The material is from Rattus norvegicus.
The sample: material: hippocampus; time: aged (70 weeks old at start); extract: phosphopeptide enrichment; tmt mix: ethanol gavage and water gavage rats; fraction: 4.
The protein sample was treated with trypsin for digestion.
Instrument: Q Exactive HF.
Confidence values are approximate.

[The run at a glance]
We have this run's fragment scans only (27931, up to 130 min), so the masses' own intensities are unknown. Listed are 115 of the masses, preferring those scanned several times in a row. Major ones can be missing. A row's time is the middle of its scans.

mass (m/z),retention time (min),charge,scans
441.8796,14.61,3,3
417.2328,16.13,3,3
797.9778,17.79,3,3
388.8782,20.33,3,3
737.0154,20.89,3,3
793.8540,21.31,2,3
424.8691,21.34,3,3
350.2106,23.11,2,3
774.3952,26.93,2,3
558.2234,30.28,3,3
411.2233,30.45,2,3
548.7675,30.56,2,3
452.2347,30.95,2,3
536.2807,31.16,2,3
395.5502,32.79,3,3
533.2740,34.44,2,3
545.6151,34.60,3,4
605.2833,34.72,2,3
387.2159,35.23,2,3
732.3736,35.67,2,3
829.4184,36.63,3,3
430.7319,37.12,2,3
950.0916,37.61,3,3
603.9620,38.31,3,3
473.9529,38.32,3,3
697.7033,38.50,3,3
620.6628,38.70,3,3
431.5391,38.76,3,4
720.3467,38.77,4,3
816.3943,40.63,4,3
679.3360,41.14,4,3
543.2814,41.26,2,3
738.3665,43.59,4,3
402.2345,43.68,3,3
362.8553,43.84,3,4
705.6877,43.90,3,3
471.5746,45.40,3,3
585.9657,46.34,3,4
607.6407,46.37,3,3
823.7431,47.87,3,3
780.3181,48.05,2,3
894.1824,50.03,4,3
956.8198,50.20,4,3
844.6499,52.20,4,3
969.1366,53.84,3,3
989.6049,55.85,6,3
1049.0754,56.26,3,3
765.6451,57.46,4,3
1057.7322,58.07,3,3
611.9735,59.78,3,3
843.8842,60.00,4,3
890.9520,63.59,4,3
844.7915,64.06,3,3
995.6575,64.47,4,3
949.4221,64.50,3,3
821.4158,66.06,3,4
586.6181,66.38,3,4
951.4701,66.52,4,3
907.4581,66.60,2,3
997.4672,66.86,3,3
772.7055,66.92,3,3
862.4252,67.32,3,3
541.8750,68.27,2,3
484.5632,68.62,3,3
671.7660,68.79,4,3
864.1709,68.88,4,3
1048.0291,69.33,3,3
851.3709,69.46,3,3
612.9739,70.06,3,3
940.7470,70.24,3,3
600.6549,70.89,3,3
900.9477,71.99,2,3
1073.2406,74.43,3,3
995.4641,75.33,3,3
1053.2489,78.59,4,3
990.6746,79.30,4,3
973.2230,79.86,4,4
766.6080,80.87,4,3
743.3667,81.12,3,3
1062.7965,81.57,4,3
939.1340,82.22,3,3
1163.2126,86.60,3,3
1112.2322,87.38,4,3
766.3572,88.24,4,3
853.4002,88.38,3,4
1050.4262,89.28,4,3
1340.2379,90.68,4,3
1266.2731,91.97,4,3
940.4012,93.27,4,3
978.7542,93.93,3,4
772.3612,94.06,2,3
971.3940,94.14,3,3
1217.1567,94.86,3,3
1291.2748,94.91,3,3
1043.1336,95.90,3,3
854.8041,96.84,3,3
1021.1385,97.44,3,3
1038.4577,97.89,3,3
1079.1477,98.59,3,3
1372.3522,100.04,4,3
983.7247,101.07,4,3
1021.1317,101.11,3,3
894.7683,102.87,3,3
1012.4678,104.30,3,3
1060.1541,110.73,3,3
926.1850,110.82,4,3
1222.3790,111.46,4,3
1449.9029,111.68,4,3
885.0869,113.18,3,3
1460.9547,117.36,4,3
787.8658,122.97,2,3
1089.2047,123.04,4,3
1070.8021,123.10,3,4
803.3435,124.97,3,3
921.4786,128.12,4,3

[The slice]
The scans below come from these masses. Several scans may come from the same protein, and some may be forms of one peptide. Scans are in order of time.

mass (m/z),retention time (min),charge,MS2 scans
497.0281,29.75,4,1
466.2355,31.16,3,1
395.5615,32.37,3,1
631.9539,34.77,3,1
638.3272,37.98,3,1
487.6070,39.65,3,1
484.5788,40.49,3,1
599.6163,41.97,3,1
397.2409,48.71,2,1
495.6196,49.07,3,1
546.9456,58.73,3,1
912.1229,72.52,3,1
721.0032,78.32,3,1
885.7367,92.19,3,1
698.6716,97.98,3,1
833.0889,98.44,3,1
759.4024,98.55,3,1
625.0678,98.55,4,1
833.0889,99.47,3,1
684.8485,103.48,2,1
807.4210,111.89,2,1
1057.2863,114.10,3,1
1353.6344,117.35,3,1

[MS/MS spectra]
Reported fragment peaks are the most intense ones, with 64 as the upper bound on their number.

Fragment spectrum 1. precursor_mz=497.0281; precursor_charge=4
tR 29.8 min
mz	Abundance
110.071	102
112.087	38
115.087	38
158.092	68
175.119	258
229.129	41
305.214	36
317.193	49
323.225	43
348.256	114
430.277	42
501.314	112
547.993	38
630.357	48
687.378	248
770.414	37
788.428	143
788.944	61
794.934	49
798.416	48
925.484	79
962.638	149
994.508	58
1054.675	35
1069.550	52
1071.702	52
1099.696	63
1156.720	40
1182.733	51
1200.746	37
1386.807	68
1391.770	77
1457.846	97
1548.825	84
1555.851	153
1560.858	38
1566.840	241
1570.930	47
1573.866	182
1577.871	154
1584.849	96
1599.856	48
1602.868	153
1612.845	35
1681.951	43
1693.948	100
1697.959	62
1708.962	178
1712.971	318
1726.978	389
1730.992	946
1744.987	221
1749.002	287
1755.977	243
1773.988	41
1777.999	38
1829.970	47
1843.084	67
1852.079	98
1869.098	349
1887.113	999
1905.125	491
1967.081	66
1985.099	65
Peak assignments: y1 (175.119) | y3 (317.193) | y4 (430.277) | y5 (501.314) | y6 (630.357) | y7 (687.378) | y8 (788.428) | y9 (925.484) | y1-NH3 (158.092) | y2-NH3 (229.129) | y8-H2O (770.414) | y10-H3PO4 (994.508) | b3-H3PO4 (962.638) | b4-H3PO4 (1099.696) | b5-H3PO4 (1200.746) | b7-H3PO4 (1386.807) | b8-H3PO4 (1457.846) | b9-H3PO4 (1570.930) | precursor (1985.099) | immonium H (110.071) | immonium R-NH3 (112.087) | whole tag (305.214)
Peptide candidates:
1) (tmtpro)-RK(tmtpro)S(ph)HTGEAIAAR	99%
Source protein: Bcl2-like 13 (Bcl2l13, A0A8I6ABQ2)

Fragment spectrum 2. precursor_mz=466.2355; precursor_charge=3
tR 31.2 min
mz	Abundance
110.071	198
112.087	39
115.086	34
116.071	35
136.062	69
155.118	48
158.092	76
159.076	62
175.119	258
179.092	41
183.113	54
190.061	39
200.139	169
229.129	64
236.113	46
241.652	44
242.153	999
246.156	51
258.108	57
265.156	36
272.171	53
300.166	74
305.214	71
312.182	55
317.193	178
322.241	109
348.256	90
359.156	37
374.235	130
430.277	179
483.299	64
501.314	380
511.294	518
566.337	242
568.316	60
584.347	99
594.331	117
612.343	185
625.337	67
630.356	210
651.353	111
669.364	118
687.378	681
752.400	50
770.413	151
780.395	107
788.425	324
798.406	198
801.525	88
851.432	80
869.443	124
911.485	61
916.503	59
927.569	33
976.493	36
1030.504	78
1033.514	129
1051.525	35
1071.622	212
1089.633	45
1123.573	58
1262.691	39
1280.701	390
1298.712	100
Against scan 1, this peptide measures about 588.40 Da lighter. The peaks in common include scan 1's y1, y3, y4, y5, y6, y7 and y8.
Peak assignments: y1 (175.119) | y2 (246.156) | y3 (317.193) | y4 (430.277) | y5 (501.314) | y6 (630.356) | y7 (687.378) | y8 (788.425) | y1-NH3 (158.092) | y2-NH3 (229.129) | y3-NH3 (300.166) | y8-H2O (770.413) | b2-H3PO4 (511.294) | b3-H3PO4 (612.343) | b4-H3PO4 (669.364) | b5-H3PO4 (798.406) | b6-H3PO4 (869.443) | int(TG) (159.076) | int(GEA) (258.108) | int(TGEA) (359.156) | immonium H (110.071) | immonium R-NH3 (112.087) | whole tag (305.214)
Peptide candidates:
1) (tmtpro)-S(ph)HTGEAIAAR	98%
Source protein: Bcl2-like 13 (Bcl2l13, A0A8I6ABQ2)

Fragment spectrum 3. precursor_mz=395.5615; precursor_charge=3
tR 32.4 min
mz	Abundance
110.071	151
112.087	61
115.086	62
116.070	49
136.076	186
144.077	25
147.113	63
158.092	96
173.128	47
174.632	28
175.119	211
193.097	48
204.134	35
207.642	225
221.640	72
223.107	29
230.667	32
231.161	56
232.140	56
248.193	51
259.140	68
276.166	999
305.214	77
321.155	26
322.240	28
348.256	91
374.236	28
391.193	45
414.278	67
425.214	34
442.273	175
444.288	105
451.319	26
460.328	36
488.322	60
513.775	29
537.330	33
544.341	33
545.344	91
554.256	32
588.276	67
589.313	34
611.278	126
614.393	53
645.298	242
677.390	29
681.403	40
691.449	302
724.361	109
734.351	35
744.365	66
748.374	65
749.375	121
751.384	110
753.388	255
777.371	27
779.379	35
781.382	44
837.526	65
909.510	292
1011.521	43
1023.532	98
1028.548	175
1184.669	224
Peak assignments: y1 (175.119) | y2 (276.166) | y3 (391.193) | y4 (554.256) | y5 (611.278) | y6 (724.361) | b1^2 (231.161) | b5 (909.510) | y1-NH3 (158.092) | y2-NH3 (259.140) | b3-NH3 (614.393) | precursor (1184.669) | immonium R-NH3 (112.087) | immonium Y (136.076) | whole tag (305.214)
Peptide candidates:
1) (tmtpro)-RLGYDTR	99%
Source protein: ATP-dependent 6-phosphofructokinase (Pfkm, A0A0G2KBC7)
Probable second peptide in the scan: (tmtpro)-HVGYSYR (3+), giving y3 (425.214) | y4 (588.276) | y5 (645.298) | y6 (744.365) | b6 (1011.521)

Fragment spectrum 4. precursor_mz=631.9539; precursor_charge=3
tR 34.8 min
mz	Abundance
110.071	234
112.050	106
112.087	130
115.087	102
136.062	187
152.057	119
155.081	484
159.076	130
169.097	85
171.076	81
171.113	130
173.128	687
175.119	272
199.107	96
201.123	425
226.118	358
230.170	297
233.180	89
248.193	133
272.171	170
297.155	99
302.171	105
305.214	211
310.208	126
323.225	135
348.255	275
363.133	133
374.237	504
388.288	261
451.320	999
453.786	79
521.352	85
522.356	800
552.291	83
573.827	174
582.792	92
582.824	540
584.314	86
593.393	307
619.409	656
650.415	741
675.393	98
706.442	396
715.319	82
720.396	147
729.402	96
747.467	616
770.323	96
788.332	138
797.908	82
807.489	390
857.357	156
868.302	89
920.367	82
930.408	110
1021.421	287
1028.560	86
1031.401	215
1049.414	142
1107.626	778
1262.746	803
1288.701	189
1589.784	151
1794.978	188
Peak assignments: no assignments
Peptide candidates: unidentified

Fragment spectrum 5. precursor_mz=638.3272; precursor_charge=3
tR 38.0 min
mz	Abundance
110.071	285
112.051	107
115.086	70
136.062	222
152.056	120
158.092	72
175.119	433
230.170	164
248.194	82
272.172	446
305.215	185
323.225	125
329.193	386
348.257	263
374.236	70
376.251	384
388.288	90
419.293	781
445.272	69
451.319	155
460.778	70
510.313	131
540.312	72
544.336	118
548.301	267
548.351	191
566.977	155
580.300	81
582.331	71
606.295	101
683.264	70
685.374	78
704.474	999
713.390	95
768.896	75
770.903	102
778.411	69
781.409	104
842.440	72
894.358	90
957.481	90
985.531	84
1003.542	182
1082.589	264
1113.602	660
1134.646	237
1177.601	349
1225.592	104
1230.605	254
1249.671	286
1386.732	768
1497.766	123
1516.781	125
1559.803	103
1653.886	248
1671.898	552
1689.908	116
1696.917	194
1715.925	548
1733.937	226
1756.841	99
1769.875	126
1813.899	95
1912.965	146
Peak assignments: y1 (175.119) | y3 (704.474) | y5^2 (460.778) | y6^2 (510.313) | y7 (1134.646) | y8 (1249.671) | y9 (1386.732) | b1 (376.251) | b5 (894.358) | y1-NH3 (158.092) | a1 (348.257) | precursor (1912.965) | immonium H (110.071) | whole tag (305.215)
Peptide candidates:
1) (tmtpro)-AC(triox)HDDVTDPK(tmtpro)R	90%
Source protein: Calcium-activated potassium channel subunit alpha-1 (Kcnma1, Q62976)

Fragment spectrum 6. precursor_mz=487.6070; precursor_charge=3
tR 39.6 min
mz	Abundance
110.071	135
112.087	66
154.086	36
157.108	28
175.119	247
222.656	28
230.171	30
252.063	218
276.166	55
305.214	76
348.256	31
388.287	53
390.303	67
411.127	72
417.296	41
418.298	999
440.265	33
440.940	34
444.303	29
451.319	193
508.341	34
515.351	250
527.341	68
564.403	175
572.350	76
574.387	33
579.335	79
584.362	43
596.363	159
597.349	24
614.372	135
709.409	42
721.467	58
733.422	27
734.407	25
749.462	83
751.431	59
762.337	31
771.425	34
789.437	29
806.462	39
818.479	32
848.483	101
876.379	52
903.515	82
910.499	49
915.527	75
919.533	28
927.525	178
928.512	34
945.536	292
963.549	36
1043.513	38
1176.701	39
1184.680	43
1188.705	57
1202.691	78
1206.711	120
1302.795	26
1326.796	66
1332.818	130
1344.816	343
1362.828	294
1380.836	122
Peak assignments: y1 (175.119) | y3 (444.303) | y3^2 (222.656) | y8 (1043.513) | b1 (418.298) | b2 (515.351) | b4 (749.462) | y1-H2O (157.108) | y4-H3PO4 (527.341) | y5-H3PO4 (614.372) | y6-H3PO4 (751.431) | y7-H3PO4 (848.483) | y8-H3PO4 (945.536) | b5-H2O (818.479) | b6-H3PO4 (919.533) | b8-H3PO4 (1188.705) | a1 (390.303) | a4 (721.467) | immonium H (110.071) | immonium R-NH3 (112.087) | whole tag (305.214)
Peptide candidates:
1) (tmtpro)-LPPHST(ph)IRR	90%
2) (tmtpro)-LPPHS(ph)TIRR	10%
Same sequence; the site is what is uncertain.
Source protein: WD repeat-containing protein 7 (Wdr7, Q9ERH3)

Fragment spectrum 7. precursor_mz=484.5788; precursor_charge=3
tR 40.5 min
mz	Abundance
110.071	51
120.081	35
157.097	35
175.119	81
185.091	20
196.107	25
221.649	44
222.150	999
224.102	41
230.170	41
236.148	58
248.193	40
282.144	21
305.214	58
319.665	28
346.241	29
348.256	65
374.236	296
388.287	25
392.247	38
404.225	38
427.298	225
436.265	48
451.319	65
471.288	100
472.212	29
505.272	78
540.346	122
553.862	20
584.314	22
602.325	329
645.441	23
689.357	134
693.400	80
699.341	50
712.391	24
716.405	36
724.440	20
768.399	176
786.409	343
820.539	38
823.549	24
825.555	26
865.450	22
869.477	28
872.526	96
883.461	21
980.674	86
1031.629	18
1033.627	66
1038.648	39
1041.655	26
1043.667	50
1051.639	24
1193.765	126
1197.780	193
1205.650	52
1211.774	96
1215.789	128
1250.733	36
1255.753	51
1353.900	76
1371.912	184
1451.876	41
Peak assignments: y1 (175.119) | y3 (404.225) | y4 (505.272) | y5 (602.325) | y6 (689.357) | y7 (786.409) | y8 (883.461) | b1 (472.212) | y5-H2O (584.314) | y7-H2O (768.399) | y8-H2O (865.450) | b2-H3PO4 (471.288) | int(PPS) (282.144) | whole tag (305.214)
Peptide candidates:
1) (tmtpro)-S(ph)PPPSPTTQR	99%
Source protein: Dynamin-3 (Dnm3, Q08877)

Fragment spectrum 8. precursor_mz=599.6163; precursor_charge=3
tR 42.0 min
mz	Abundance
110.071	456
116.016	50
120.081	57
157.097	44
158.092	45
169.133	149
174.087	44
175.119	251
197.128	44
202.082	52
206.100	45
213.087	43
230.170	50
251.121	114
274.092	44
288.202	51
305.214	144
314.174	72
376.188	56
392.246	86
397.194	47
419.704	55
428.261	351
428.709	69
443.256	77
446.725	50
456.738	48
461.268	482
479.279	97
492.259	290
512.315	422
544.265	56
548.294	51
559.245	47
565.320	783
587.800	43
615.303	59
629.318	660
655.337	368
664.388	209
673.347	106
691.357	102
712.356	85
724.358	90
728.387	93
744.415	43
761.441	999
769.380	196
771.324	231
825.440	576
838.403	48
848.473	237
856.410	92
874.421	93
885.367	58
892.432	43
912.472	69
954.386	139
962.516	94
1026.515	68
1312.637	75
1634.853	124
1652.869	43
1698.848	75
Peak assignments: y1 (175.119) | y2 (288.202) | y4 (492.259) | y5 (629.318) | y6 (728.387) | y7 (825.440) | y8 (912.472) | y8^2 (456.738) | y9 (1026.515) | b1 (392.246) | b2 (559.245) | b4 (771.324) | b5 (885.367) | y1-NH3 (158.092) | y4-CH4SO (428.261) | y5-CH4SO (565.320) | y6-CH4SO (664.388) | y7-CH4SO (761.441) | y8-CH4SO (848.473) | y9-CH4SO (962.516) | b2-H3PO4 (461.268) | b4-H3PO4 (673.347) | b6-H3PO4 (874.421) | b6-H2O (954.386) | immonium H (110.071) | whole tag (305.214)
Peptide candidates:
1) (tmtpro)-SS(ph)PDNSPVHGM(ox)LR	99%
Source protein: Calcium-activated potassium channel subunit alpha-1 (Kcnma1, Q62976)

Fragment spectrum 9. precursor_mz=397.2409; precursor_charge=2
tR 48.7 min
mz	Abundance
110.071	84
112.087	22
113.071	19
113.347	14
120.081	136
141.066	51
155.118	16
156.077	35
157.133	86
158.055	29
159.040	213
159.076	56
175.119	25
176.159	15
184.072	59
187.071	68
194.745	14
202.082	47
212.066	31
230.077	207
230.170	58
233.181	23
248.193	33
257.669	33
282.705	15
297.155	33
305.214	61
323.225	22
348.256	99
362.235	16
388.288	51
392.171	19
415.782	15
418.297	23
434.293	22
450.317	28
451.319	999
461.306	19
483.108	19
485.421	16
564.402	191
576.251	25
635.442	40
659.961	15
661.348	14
Peak assignments: no assignments
Peptide candidates: no reliable match

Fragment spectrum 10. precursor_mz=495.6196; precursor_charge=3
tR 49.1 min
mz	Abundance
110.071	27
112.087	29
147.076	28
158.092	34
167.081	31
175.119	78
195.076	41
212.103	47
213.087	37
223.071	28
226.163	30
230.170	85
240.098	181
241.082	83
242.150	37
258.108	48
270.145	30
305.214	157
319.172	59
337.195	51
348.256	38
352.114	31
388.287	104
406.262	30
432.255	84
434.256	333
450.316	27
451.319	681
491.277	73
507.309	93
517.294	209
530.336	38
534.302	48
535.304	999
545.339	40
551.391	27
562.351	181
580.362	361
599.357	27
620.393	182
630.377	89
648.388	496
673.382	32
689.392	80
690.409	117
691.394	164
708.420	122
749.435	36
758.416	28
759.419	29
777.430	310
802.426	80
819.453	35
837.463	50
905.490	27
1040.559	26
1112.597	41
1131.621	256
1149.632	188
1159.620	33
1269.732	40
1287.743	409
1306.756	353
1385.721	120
Peak assignments: y1 (451.319) | y1^2 (226.163) | y2 (580.362) | y3 (708.420) | y4 (837.463) | b1 (434.256) | b2 (535.304) | b3 (648.388) | b4 (777.430) | b5 (905.490) | y2-H2O (562.351) | y3-H2O (690.409) | y3-NH3 (691.394) | y4-H2O (819.453) | b2-H2O (517.294) | b3-H2O (630.377) | b4-H2O (759.419) | a1 (406.262) | a2 (507.309) | a3 (620.393) | a4 (749.435) | int(EQ-H2O) (240.098) | int(EQ) (258.108) | whole tag (305.214)
Peptide candidates:
1) (tmtpro)-ETIEQEK(tmtpro)	99%
Source protein: Syntaxin-1B (Stx1b, A0A8I5Y9T5) (or a close relative)

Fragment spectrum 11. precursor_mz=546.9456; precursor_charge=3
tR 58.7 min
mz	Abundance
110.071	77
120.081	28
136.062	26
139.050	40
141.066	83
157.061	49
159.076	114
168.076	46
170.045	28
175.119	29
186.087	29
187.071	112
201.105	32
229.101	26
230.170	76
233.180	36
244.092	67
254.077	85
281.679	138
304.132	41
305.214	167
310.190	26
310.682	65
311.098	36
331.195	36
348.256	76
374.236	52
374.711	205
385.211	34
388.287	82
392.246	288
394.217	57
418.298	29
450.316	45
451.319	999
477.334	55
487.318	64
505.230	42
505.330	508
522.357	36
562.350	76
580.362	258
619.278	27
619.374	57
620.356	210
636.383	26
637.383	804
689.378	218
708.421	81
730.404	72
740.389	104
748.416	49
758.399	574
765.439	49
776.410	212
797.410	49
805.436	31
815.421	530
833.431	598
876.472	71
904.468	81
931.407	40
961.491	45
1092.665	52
Peak assignments: y1 (451.319) | y2 (580.362) | y3 (637.383) | y4 (708.421) | y5 (765.439) | b1 (392.246) | b2 (505.330) | b3 (620.356) | b6 (931.407) | y2-H2O (562.350) | y2-H2O^2 (281.679) | y3-H2O (619.374) | y3-H2O^2 (310.190) | y3-NH3^2 (310.682) | y5-NH3 (748.416) | y5-NH3^2 (374.711) | b2-H2O (487.318) | b4-H3PO4 (689.378) | b5-H3PO4 (776.410) | b6-H3PO4 (833.431) | b7-H3PO4 (904.468) | b8-H3PO4 (961.491) | a2 (477.334) | int(GE-CO) (159.076) | int(GAG) (186.087) | int(GE) (187.071) | whole tag (305.214)
Peptide candidates:
1) (tmtpro)-SLDS(ph)SGAGEK(tmtpro)	85%
2) (tmtpro)-SLDSS(ph)GAGEK(tmtpro)	15%
Same sequence; the site is what is uncertain.
Source protein: Bcl2-like 13 (Bcl2l13, A0A8I6ABQ2)

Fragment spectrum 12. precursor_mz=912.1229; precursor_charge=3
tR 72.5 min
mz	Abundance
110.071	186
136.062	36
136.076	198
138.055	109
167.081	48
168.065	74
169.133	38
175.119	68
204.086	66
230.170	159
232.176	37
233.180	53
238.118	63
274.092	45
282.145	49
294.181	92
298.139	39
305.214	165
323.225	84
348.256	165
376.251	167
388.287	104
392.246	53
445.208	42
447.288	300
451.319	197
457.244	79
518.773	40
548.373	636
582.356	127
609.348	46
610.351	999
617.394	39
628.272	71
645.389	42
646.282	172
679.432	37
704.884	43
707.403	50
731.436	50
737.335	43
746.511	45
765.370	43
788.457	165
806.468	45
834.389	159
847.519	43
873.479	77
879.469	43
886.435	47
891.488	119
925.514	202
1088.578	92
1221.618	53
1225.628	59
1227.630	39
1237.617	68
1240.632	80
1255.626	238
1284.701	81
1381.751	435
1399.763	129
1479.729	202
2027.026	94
Peak assignments: y1 (451.319) | y2 (548.373) | y5 (886.435) | y10 (1479.729) | b1 (376.251) | b2 (447.288) | b3 (610.351) | b4 (707.403) | b6 (891.488) | b9 (1255.626) | y3-H3PO4 (617.394) | y4-H3PO4 (731.436) | y5-H3PO4 (788.457) | y6-H3PO4 (925.514) | y7-H3PO4 (1088.578) | y9-H3PO4 (1284.701) | y10-H3PO4 (1381.751) | y16-H3PO4 (2027.026) | b6-H2O (873.479) | b9-H2O (1237.617) | a1 (348.256) | a3 (582.356) | a9 (1227.630) | precursor-H3PO4^3 (879.469) | int(PPS) (282.145) | int(PPV) (294.181) | int(YPPS) (445.208) | int(PPVY) (457.244) | int(PPSYSN) (646.282) | immonium H (110.071) | immonium Y (136.076) | whole tag (305.214)
Peptide candidates:
1) (tmtpro)-AAYPPSYSNPPVYHGNS(ph)PK(tmtpro)	99%
Source protein: USP6 N-terminal-like protein (Usp6nl, A0A8I6AXD4)

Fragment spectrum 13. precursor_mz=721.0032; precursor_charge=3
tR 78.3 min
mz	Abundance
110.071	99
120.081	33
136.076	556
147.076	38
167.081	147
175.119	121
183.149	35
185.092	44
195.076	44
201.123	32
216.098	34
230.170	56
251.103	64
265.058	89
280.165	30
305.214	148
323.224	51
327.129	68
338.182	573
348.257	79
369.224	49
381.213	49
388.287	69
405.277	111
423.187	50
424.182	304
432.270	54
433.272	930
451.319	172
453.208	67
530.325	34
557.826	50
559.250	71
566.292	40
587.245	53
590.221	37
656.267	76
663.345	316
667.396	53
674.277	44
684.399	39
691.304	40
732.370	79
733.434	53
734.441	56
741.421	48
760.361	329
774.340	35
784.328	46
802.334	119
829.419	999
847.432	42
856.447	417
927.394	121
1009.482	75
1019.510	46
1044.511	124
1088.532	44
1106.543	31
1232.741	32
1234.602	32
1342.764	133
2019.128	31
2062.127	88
Peak assignments: y1 (175.119) | y2 (338.182) | y3 (453.208) | y4 (566.292) | y5 (663.345) | y7 (927.394) | b1 (433.272) | b2 (530.325) | b4 (684.399) | b5 (741.421) | b6 (856.447) | b7 (1019.510) | b8 (1106.543) | b9 (1234.602) | y6-H3PO4 (732.370) | y7-H3PO4 (829.419) | y9-H3PO4 (1044.511) | b8-H2O (1088.532) | a1 (405.277) | int(SQ) (216.098) | int(YS) (251.103) | int(PS(ph)) (265.058) | int(PGGD) (327.129) | int(PPGGD) (424.182) | int(PPGGDY) (587.245) | int(PS(ph)PLD) (590.221) | immonium Y (136.076) | whole tag (305.214)
Peptide candidates:
1) (tmtpro)-QPPGGDYSQPS(ph)PLDYR	99%
Source protein: Membrane-associated guanylate kinase, WW and PDZ domain-containing protein 2 (Magi2, O88382)

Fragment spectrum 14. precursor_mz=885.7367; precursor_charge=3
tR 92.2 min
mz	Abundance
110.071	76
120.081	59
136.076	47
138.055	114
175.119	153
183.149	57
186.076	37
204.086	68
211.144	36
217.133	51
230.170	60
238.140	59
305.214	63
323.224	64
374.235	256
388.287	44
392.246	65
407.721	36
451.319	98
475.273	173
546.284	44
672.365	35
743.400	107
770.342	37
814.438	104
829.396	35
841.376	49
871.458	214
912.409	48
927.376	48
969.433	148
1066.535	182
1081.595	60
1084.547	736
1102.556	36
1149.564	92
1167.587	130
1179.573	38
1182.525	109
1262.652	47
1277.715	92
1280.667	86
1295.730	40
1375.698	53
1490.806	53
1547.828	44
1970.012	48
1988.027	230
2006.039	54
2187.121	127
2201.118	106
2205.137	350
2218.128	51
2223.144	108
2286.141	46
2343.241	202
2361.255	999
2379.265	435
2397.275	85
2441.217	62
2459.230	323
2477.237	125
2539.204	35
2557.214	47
Peak assignments: y1 (175.119) | y4 (475.273) | y4^2 (238.140) | y10 (1182.525) | b5 (770.342) | b6 (841.376) | b7 (912.409) | b8 (969.433) | b10 (1179.573) | y10-H3PO4 (1084.547) | b5-H3PO4 (672.365) | b6-H3PO4 (743.400) | b7-H3PO4 (814.438) | b8-H3PO4 (871.458) | b10-H3PO4 (1081.595) | b12-H3PO4 (1375.698) | whole tag (305.214)
Peptide candidates:
1) (tmtpro)-S(ph)PSGGAAGPLLT(ph)PSQS(ph)LDGSRR	30%
2) (tmtpro)-SPS(ph)GGAAGPLLT(ph)PSQS(ph)LDGSRR	25%
3) (tmtpro)-S(ph)PSGGAAGPLLT(ph)PS(ph)QSLDGSRR	20%
4) (tmtpro)-SPS(ph)GGAAGPLLT(ph)PS(ph)QSLDGSRR	15%
Same sequence; the site is what is uncertain.
Source protein: Potassium channel tetramerization domain containing 12 (Kctd12, A0A8I5Y7I2)

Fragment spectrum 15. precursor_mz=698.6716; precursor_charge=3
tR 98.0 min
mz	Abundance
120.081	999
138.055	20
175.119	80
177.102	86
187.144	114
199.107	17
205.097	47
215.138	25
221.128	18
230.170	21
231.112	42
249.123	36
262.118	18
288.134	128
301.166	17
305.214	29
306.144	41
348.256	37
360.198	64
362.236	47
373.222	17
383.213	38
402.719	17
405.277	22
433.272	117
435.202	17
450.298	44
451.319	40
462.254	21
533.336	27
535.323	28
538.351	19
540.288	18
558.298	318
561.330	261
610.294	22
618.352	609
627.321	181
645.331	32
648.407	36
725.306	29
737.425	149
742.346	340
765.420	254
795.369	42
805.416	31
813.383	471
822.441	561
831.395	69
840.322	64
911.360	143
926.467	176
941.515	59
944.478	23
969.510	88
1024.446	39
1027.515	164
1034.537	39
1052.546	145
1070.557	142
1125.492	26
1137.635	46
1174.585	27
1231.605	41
Peak assignments: y1 (175.119) | y3 (360.198) | y5 (558.298) | y7 (840.322) | y8 (911.360) | y9 (1024.446) | y10 (1125.492) | b1 (362.236) | b2 (433.272) | b3 (561.330) | b4 (618.352) | b5 (765.420) | b6 (822.441) | b7 (969.510) | b8 (1070.557) | y5-H2O (540.288) | y6-H3PO4 (627.321) | y7-H3PO4 (742.346) | y8-H3PO4 (813.383) | y9-H3PO4 (926.467) | y10-H3PO4 (1027.515) | y11-H3PO4 (1174.585) | y12-H3PO4 (1231.605) | b6-NH3 (805.416) | b8-H2O (1052.546) | a2 (405.277) | a3 (533.336) | a5 (737.425) | a7 (941.515) | int(GF-CO) (177.102) | int(TI-CO) (187.144) | int(PT) (199.107) | int(GF) (205.097) | int(TI) (215.138) | int(FT-CO) (221.128) | int(FT-H2O) (231.112) | int(FT) (249.123) | int(GFG) (262.118) | int(GFT-H2O) (288.134) | int(GFT) (306.144) | immonium F (120.081) | whole tag (305.214)
Peptide candidates:
1) (tmtpro)-GAQGFGFTIADS(ph)PTGQR	99%
Source protein: a variant or close relative of Membrane-associated guanylate kinase, WW and PDZ domain-containing protein 2 (Magi2, O88382)

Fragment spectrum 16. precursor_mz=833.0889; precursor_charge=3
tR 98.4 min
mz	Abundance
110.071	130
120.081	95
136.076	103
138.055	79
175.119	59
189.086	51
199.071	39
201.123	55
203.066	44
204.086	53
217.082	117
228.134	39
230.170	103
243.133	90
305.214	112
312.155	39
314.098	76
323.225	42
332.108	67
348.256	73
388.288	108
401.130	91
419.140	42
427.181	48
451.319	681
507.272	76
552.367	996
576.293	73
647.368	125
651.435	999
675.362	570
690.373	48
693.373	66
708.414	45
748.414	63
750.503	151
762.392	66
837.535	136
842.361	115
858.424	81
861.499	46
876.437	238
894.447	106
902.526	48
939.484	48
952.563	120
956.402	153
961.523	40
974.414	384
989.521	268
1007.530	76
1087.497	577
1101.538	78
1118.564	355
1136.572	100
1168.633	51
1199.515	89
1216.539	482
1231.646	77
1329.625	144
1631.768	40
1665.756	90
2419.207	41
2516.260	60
Peak assignments: y1 (451.319) | y2 (552.367) | y3 (651.435) | y4 (750.503) | y5 (837.535) | y6 (952.563) | y8 (1168.633) | b2 (507.272) | b6 (974.414) | b7 (1087.497) | b8 (1216.539) | b9 (1329.625) | b3-H3PO4 (576.293) | b4-H3PO4 (675.362) | b5-H3PO4 (762.392) | b5-H2O (842.361) | b6-H3PO4 (876.437) | b6-H2O (956.402) | b7-H3PO4 (989.521) | b8-H3PO4 (1118.564) | b8-NH3 (1199.515) | b9-H3PO4 (1231.646) | int(SE-CO) (189.086) | int(SE-H2O) (199.071) | int(LS) (201.123) | int(DS) (203.066) | int(SE) (217.082) | int(NL) (228.134) | int(LE) (243.133) | int(SED-H2O) (314.098) | int(SED) (332.108) | int(SEDS) (419.140) | whole tag (305.214)
Peptide candidates:
1) (tmtpro)-SDS(ph)VSNLELSEDSVVTK(tmtpro)	85%
2) (tmtpro)-SDSVS(ph)NLELSEDSVVTK(tmtpro)	10%
Same sequence; the site is what is uncertain.
Source protein: Endoplasmic reticulum junction formation protein lunapark (Lnpk, A6HMC2)

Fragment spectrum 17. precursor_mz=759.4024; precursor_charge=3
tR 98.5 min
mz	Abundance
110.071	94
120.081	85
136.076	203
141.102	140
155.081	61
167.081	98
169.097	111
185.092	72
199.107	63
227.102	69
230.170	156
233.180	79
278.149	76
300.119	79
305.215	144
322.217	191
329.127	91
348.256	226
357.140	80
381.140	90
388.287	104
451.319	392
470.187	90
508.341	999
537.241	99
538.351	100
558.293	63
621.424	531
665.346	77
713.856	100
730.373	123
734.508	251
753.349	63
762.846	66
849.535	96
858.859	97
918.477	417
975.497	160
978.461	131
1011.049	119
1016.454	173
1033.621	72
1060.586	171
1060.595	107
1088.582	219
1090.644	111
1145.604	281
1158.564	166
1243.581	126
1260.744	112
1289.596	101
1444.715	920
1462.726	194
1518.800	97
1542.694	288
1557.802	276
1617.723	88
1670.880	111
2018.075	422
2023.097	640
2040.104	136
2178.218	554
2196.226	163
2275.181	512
Peak assignments: y1 (451.319) | y2 (508.341) | y3 (621.424) | y4 (734.508) | y5 (849.535) | y7 (1033.621) | y8 (1090.644) | y10 (1260.744) | b5 (1016.454) | b6^2 (537.241) | b8 (1243.581) | b11 (1542.694) | b3-H3PO4^2 (322.217) | b5-H3PO4 (918.477) | b6-H3PO4 (975.497) | b7-H3PO4 (1088.582) | b8-H3PO4 (1145.604) | b10-H3PO4^2 (665.346) | b11-H3PO4 (1444.715) | b11-H2O^2 (762.846) | b12-H3PO4 (1557.802) | b13-H3PO4 (1670.880) | int(GP) (155.081) | int(PS-H2O) (167.081) | int(PS) (185.092) | int(PSD) (300.119) | int(GPSD) (357.140) | whole tag (305.215)
Peptide candidates:
1) (tmtpro)-RLS(ph)C(cam)DGLGPSDLLGK(tmtpro)	99%
Source protein: cGMP-dependent 3',5'-cyclic phosphodiesterase (Pde2a, Q01062)

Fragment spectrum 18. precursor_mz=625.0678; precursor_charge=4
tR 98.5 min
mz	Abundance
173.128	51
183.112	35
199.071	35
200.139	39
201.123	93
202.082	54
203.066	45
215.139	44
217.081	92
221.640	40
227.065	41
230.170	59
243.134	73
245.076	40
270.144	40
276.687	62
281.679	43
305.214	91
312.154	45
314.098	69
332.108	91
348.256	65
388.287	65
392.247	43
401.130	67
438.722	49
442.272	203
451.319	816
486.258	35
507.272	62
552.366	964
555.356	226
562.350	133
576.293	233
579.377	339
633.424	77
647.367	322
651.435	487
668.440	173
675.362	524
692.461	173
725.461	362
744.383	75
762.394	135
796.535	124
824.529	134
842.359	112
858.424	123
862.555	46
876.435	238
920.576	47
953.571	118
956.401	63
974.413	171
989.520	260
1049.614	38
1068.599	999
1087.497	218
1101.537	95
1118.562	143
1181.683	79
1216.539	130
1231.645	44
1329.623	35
Same neutral mass as scan 16, in a different charge state and at about the same time. The peaks in common include scan 16's b2, b6, b7, b8, b9, y1, y2 and y3.
Peak assignments: y1 (451.319) | y2 (552.366) | y2^2 (276.687) | y3 (651.435) | b1 (392.247) | b2 (507.272) | b6 (974.413) | b7 (1087.497) | b8 (1216.539) | b9 (1329.623) | y3-H2O (633.424) | b3-H3PO4 (576.293) | b4-H3PO4 (675.362) | b5-H3PO4 (762.394) | b5-H2O (842.359) | b6-H3PO4 (876.435) | b6-H2O (956.401) | b7-H3PO4 (989.520) | b8-H3PO4 (1118.562) | b9-H3PO4 (1231.645) | int(LS-CO) (173.128) | int(LS-H2O) (183.112) | int(SE-H2O) (199.071) | int(LS) (201.123) | int(SN) (202.082) | int(DS) (203.066) | int(LE-CO) (215.139) | int(SE) (217.081) | int(ED-H2O) (227.065) | int(LE) (243.134) | int(ED) (245.076) | int(SED-H2O) (314.098) | int(SED) (332.108) | whole tag (305.214)
Peptide candidates:
1) (tmtpro)-SDS(ph)VSNLELSEDSVVTK(tmtpro)	99%
Source protein: Endoplasmic reticulum junction formation protein lunapark (Lnpk, A6HMC2)
Probable second peptide in the scan: (tmtpro)-HLLGVEDLLQK(tmtpro) (3+), giving b2 (555.356) | y2 (579.377) | b3 (668.440) | y3 (692.461) | b4 (725.461) | b5 (824.529) | y5 (920.576) | b6 (953.571) | y6 (1049.614) | b7 (1068.599) | b8 (1181.683)

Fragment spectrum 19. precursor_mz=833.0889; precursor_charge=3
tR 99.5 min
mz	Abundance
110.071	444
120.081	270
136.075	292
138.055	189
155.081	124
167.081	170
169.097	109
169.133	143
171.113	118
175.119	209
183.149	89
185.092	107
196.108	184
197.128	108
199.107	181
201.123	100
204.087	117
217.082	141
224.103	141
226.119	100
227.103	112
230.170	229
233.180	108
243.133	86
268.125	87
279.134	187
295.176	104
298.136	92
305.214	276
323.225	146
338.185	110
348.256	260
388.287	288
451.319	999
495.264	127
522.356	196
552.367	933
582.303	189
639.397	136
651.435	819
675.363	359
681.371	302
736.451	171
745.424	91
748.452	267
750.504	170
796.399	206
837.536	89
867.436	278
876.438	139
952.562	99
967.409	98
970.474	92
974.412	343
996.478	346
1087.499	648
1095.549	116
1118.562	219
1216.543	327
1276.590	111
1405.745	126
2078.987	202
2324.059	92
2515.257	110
The same precursor as scan 16. Recurring here: scan 16's b7, b8, y1, y2, y3, y4, y5 and y6.
Peak assignments: y1 (451.319) | y2 (552.367) | y3 (651.435) | y4 (750.504) | y5 (837.536) | y6 (952.562) | b6 (974.412) | b7 (1087.499) | b8 (1216.543) | b4-H3PO4 (675.363) | b6-H3PO4 (876.438) | b8-H3PO4 (1118.562) | whole tag (305.214)
Peptide candidates:
1) (tmtpro)-SDS(ph)VSNLELSEDSVVTK(tmtpro)	70%
2) (tmtpro)-S(ph)DSVSNLELSEDSVVTK(tmtpro)	25%
Same sequence; the site is what is uncertain.
Source protein: Endoplasmic reticulum junction formation protein lunapark (Lnpk, A6HMC2)

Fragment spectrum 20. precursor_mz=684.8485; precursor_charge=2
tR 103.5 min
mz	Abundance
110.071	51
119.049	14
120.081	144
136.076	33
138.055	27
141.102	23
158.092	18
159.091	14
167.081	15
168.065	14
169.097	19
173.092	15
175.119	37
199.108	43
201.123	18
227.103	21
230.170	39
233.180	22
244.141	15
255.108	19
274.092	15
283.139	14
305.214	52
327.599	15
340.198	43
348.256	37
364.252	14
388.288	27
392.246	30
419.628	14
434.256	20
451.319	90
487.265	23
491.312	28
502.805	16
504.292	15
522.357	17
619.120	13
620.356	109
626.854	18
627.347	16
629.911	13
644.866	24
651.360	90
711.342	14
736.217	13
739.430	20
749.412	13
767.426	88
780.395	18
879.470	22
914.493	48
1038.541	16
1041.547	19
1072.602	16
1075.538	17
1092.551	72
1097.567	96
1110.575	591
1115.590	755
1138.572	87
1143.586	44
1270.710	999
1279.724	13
Peak assignments: y1 (175.119) | b1 (392.246) | b2 (491.312) | b3 (620.356) | b4 (767.426) | b5 (914.493) | y1-NH3 (158.092) | y2-H3PO4 (244.141) | y4-H3PO4 (504.292) | y5-H3PO4 (651.360) | y6-H3PO4 (780.395) | y7-H3PO4 (879.470) | b4-H2O (749.412) | a1 (364.252) | a4 (739.430) | immonium F (120.081) | whole tag (305.214)
Peptide candidates:
1) (tmtpro)-SVEFFLS(ph)R	99%
Source protein: Alpha-2C adrenergic receptor (Adra2c, P22086)

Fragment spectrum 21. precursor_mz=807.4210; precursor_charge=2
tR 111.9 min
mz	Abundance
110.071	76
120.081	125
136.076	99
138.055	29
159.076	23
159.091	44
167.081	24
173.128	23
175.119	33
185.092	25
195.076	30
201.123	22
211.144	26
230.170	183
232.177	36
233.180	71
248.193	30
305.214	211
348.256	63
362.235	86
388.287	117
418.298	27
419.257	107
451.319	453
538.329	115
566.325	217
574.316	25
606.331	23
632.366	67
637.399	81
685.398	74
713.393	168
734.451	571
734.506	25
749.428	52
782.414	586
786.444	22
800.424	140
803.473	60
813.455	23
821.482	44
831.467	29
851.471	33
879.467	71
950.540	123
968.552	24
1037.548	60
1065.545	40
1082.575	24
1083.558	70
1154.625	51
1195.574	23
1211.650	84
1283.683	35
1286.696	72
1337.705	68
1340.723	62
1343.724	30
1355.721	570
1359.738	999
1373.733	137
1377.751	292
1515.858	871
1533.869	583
Peak assignments: y1 (451.319) | y2 (637.399) | y3 (734.451) | b1 (362.235) | b2 (419.257) | b3 (566.325) | b4 (713.393) | y4-H3PO4 (803.473) | y5-H3PO4 (950.540) | y7-H3PO4 (1154.625) | b5-H3PO4 (782.414) | b6-H3PO4 (879.467) | b7-H3PO4 (1065.545) | a3 (538.329) | a4 (685.398) | immonium F (120.081) | immonium W (159.091) | whole tag (305.214)
Peptide candidates:
1) (tmtpro)-GGFFS(ph)PWK(tmtpro)	99%
Source protein: Membrane-associated guanylate kinase, WW and PDZ domain-containing protein 2 (Magi2, O88382)

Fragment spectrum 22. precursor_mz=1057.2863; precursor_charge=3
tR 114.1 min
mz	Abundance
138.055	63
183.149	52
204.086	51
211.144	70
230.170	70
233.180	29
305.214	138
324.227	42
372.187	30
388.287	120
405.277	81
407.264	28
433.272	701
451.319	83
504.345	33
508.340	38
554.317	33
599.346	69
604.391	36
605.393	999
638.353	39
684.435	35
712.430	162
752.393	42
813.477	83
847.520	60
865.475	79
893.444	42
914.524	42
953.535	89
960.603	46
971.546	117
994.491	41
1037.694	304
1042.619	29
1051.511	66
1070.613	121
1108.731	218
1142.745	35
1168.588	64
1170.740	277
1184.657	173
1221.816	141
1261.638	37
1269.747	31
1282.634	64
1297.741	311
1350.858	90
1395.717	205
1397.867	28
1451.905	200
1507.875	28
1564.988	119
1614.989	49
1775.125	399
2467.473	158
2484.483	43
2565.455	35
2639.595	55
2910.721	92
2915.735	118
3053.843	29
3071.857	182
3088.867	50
Peak assignments: y1 (451.319) | y2 (508.340) | y3 (605.393) | y4 (1037.694) | y5 (1108.731) | y6 (1221.816) | y7 (1350.858) | y8 (1451.905) | y9 (1564.988) | y11 (1775.125) | b1 (433.272) | b8 (1168.588) | b9 (1282.634) | b10 (1395.717) | b18 (2565.455) | y20-H3PO4 (2639.595) | b3-H3PO4 (599.346) | b4-H3PO4 (712.430) | b5-H3PO4 (813.477) | b5-H2O (893.444) | b6-H3PO4 (914.524) | b6-H2O (994.491) | b7-H3PO4 (971.546) | b7-H2O (1051.511) | b8-H3PO4 (1070.613) | b9-H3PO4 (1184.657) | b10-H3PO4 (1297.741) | b12-H3PO4 (1507.875) | b18-H3PO4 (2467.473) | a1 (405.277) | int(IP-CO) (183.149) | int(IP) (211.144) | int(IPI) (324.227) | int(TGVN) (372.187) | int(AK(tmtpro)) (504.345) | int(PIITE) (554.317) | whole tag (305.214)
Peptide candidates:
1) (tmtpro)-QPS(ph)ITTGVNIPIITELAK(tmtpro)PGK(tmtpro)	98%
Source protein: Calcium-activated potassium channel subunit alpha-1 (Kcnma1, Q62976)

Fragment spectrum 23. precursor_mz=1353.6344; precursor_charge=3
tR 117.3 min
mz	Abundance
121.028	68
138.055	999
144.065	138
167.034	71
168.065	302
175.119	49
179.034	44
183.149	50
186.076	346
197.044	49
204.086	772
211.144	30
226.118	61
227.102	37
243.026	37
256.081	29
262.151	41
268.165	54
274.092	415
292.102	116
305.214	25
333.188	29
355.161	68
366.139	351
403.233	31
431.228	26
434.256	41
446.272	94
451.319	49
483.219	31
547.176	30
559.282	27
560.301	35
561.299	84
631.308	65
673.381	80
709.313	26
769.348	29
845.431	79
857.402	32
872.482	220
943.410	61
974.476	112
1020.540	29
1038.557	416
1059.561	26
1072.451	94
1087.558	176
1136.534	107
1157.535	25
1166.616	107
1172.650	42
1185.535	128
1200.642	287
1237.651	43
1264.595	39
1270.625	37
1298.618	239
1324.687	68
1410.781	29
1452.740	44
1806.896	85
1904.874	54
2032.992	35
Peak assignments: y1 (175.119) | y2 (262.151) | y3 (333.188) | y4 (446.272) | y5 (561.299) | y8 (872.482) | y10 (1136.534) | y12 (1264.595) | y19 (1904.874) | b1 (434.256) | b6 (943.410) | b7 (1072.451) | b8 (1185.535) | b9 (1298.618) | y10-H3PO4 (1038.557) | y12-H3PO4 (1166.616) | y13-H3PO4 (1237.651) | y14-H3PO4 (1324.687) | y16-H3PO4 (1452.740) | y19-H3PO4 (1806.896) | y21-H3PO4 (2032.992) | b3-H3PO4 (560.301) | b4-H3PO4 (673.381) | b6-H3PO4 (845.431) | b7-H3PO4 (974.476) | b8-H3PO4 (1087.558) | b9-H3PO4 (1200.642) | b11-H3PO4 (1410.781) | a8 (1157.535) | a9 (1270.625) | int(GAP) (226.118) | int(PLG) (268.165) | int(EPQ) (355.161) | int(PLGY) (431.228) | int(PQEGA) (483.219) | int(PLGYAE) (631.308) | whole tag (305.214)
Peptide candidates:
1) (tmtpro)-EGS(ph)LGDELLPLGYAEPEPQEGASAGAPS(ph)PTLDLASR	99%
Source protein: Potassium channel tetramerization domain containing 12 (Kctd12, A0A8I5Y7I2)

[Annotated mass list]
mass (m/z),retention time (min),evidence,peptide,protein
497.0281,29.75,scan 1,(tmtpro)-RK(tmtpro)S(ph)HTGEAIAAR,Bcl2l13
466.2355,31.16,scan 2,(tmtpro)-S(ph)HTGEAIAAR,Bcl2l13
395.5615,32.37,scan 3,(tmtpro)-RLGYDTR,Pfkm
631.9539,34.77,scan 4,unknown,-
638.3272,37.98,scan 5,(tmtpro)-AC(triox)HDDVTDPK(tmtpro)R,Kcnma1
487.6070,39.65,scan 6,(tmtpro)-LPPHST(ph)IRR (site uncertain),Wdr7
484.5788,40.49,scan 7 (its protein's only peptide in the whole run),(tmtpro)-S(ph)PPPSPTTQR,Dnm3 (rests on one peptide)
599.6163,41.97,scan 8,(tmtpro)-SS(ph)PDNSPVHGM(ox)LR,Kcnma1
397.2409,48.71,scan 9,unknown,-
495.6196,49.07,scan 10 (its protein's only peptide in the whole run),(tmtpro)-ETIEQEK(tmtpro),Stx1b (or a close relative) (rests on one peptide)
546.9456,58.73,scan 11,(tmtpro)-SLDS(ph)SGAGEK(tmtpro) (site uncertain),Bcl2l13
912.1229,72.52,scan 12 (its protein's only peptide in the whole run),(tmtpro)-AAYPPSYSNPPVYHGNS(ph)PK(tmtpro),Usp6nl (rests on one peptide)
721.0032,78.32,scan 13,(tmtpro)-QPPGGDYSQPS(ph)PLDYR,Magi2
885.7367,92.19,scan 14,(tmtpro)-S(ph)PSGGAAGPLLT(ph)PSQS(ph)LDGSRR (site uncertain),Kctd12
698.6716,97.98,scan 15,(tmtpro)-GAQGFGFTIADS(ph)PTGQR,a variant or close relative of Magi2
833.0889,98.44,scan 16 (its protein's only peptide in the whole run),(tmtpro)-SDS(ph)VSNLELSEDSVVTK(tmtpro) (site uncertain),Lnpk (rests on one peptide)
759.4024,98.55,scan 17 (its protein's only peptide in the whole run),(tmtpro)-RLS(ph)C(cam)DGLGPSDLLGK(tmtpro),Pde2a (rests on one peptide)
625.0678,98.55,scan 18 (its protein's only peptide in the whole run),(tmtpro)-SDS(ph)VSNLELSEDSVVTK(tmtpro),Lnpk (rests on one peptide)
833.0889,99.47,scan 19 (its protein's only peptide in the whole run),(tmtpro)-SDS(ph)VSNLELSEDSVVTK(tmtpro) (site uncertain),Lnpk (rests on one peptide)
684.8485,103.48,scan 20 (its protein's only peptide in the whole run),(tmtpro)-SVEFFLS(ph)R,Adra2c (rests on one peptide)
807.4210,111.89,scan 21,(tmtpro)-GGFFS(ph)PWK(tmtpro),Magi2
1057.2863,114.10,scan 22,(tmtpro)-QPS(ph)ITTGVNIPIITELAK(tmtpro)PGK(tmtpro),Kcnma1
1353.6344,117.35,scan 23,(tmtpro)-EGS(ph)LGDELLPLGYAEPEPQEGASAGAPS(ph)PTLDLASR,Kctd12

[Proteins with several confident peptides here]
- Scans 1, 2 and 11: 3 peptides of Bcl2-like 13 (Bcl2l13, A0A8I6ABQ2). These scans cover residues 288-297 and 385-396 of its 444 residues.
- Scans 5, 8 and 22: 3 peptides of Calcium-activated potassium channel subunit alpha-1 (Kcnma1, Q62976). These scans cover residues 684-694 and 924-957 of its 1209 residues.
- Scans 13, 15 and 21: 3 peptides of Membrane-associated guanylate kinase, WW and PDZ domain-containing protein 2 (Magi2, O88382) or of its close relatives.
- Scans 14 and 23: 2 peptides of Potassium channel tetramerization domain containing 12 (Kctd12, A0A8I5Y7I2). These scans cover residues 151-208 of its 327 residues.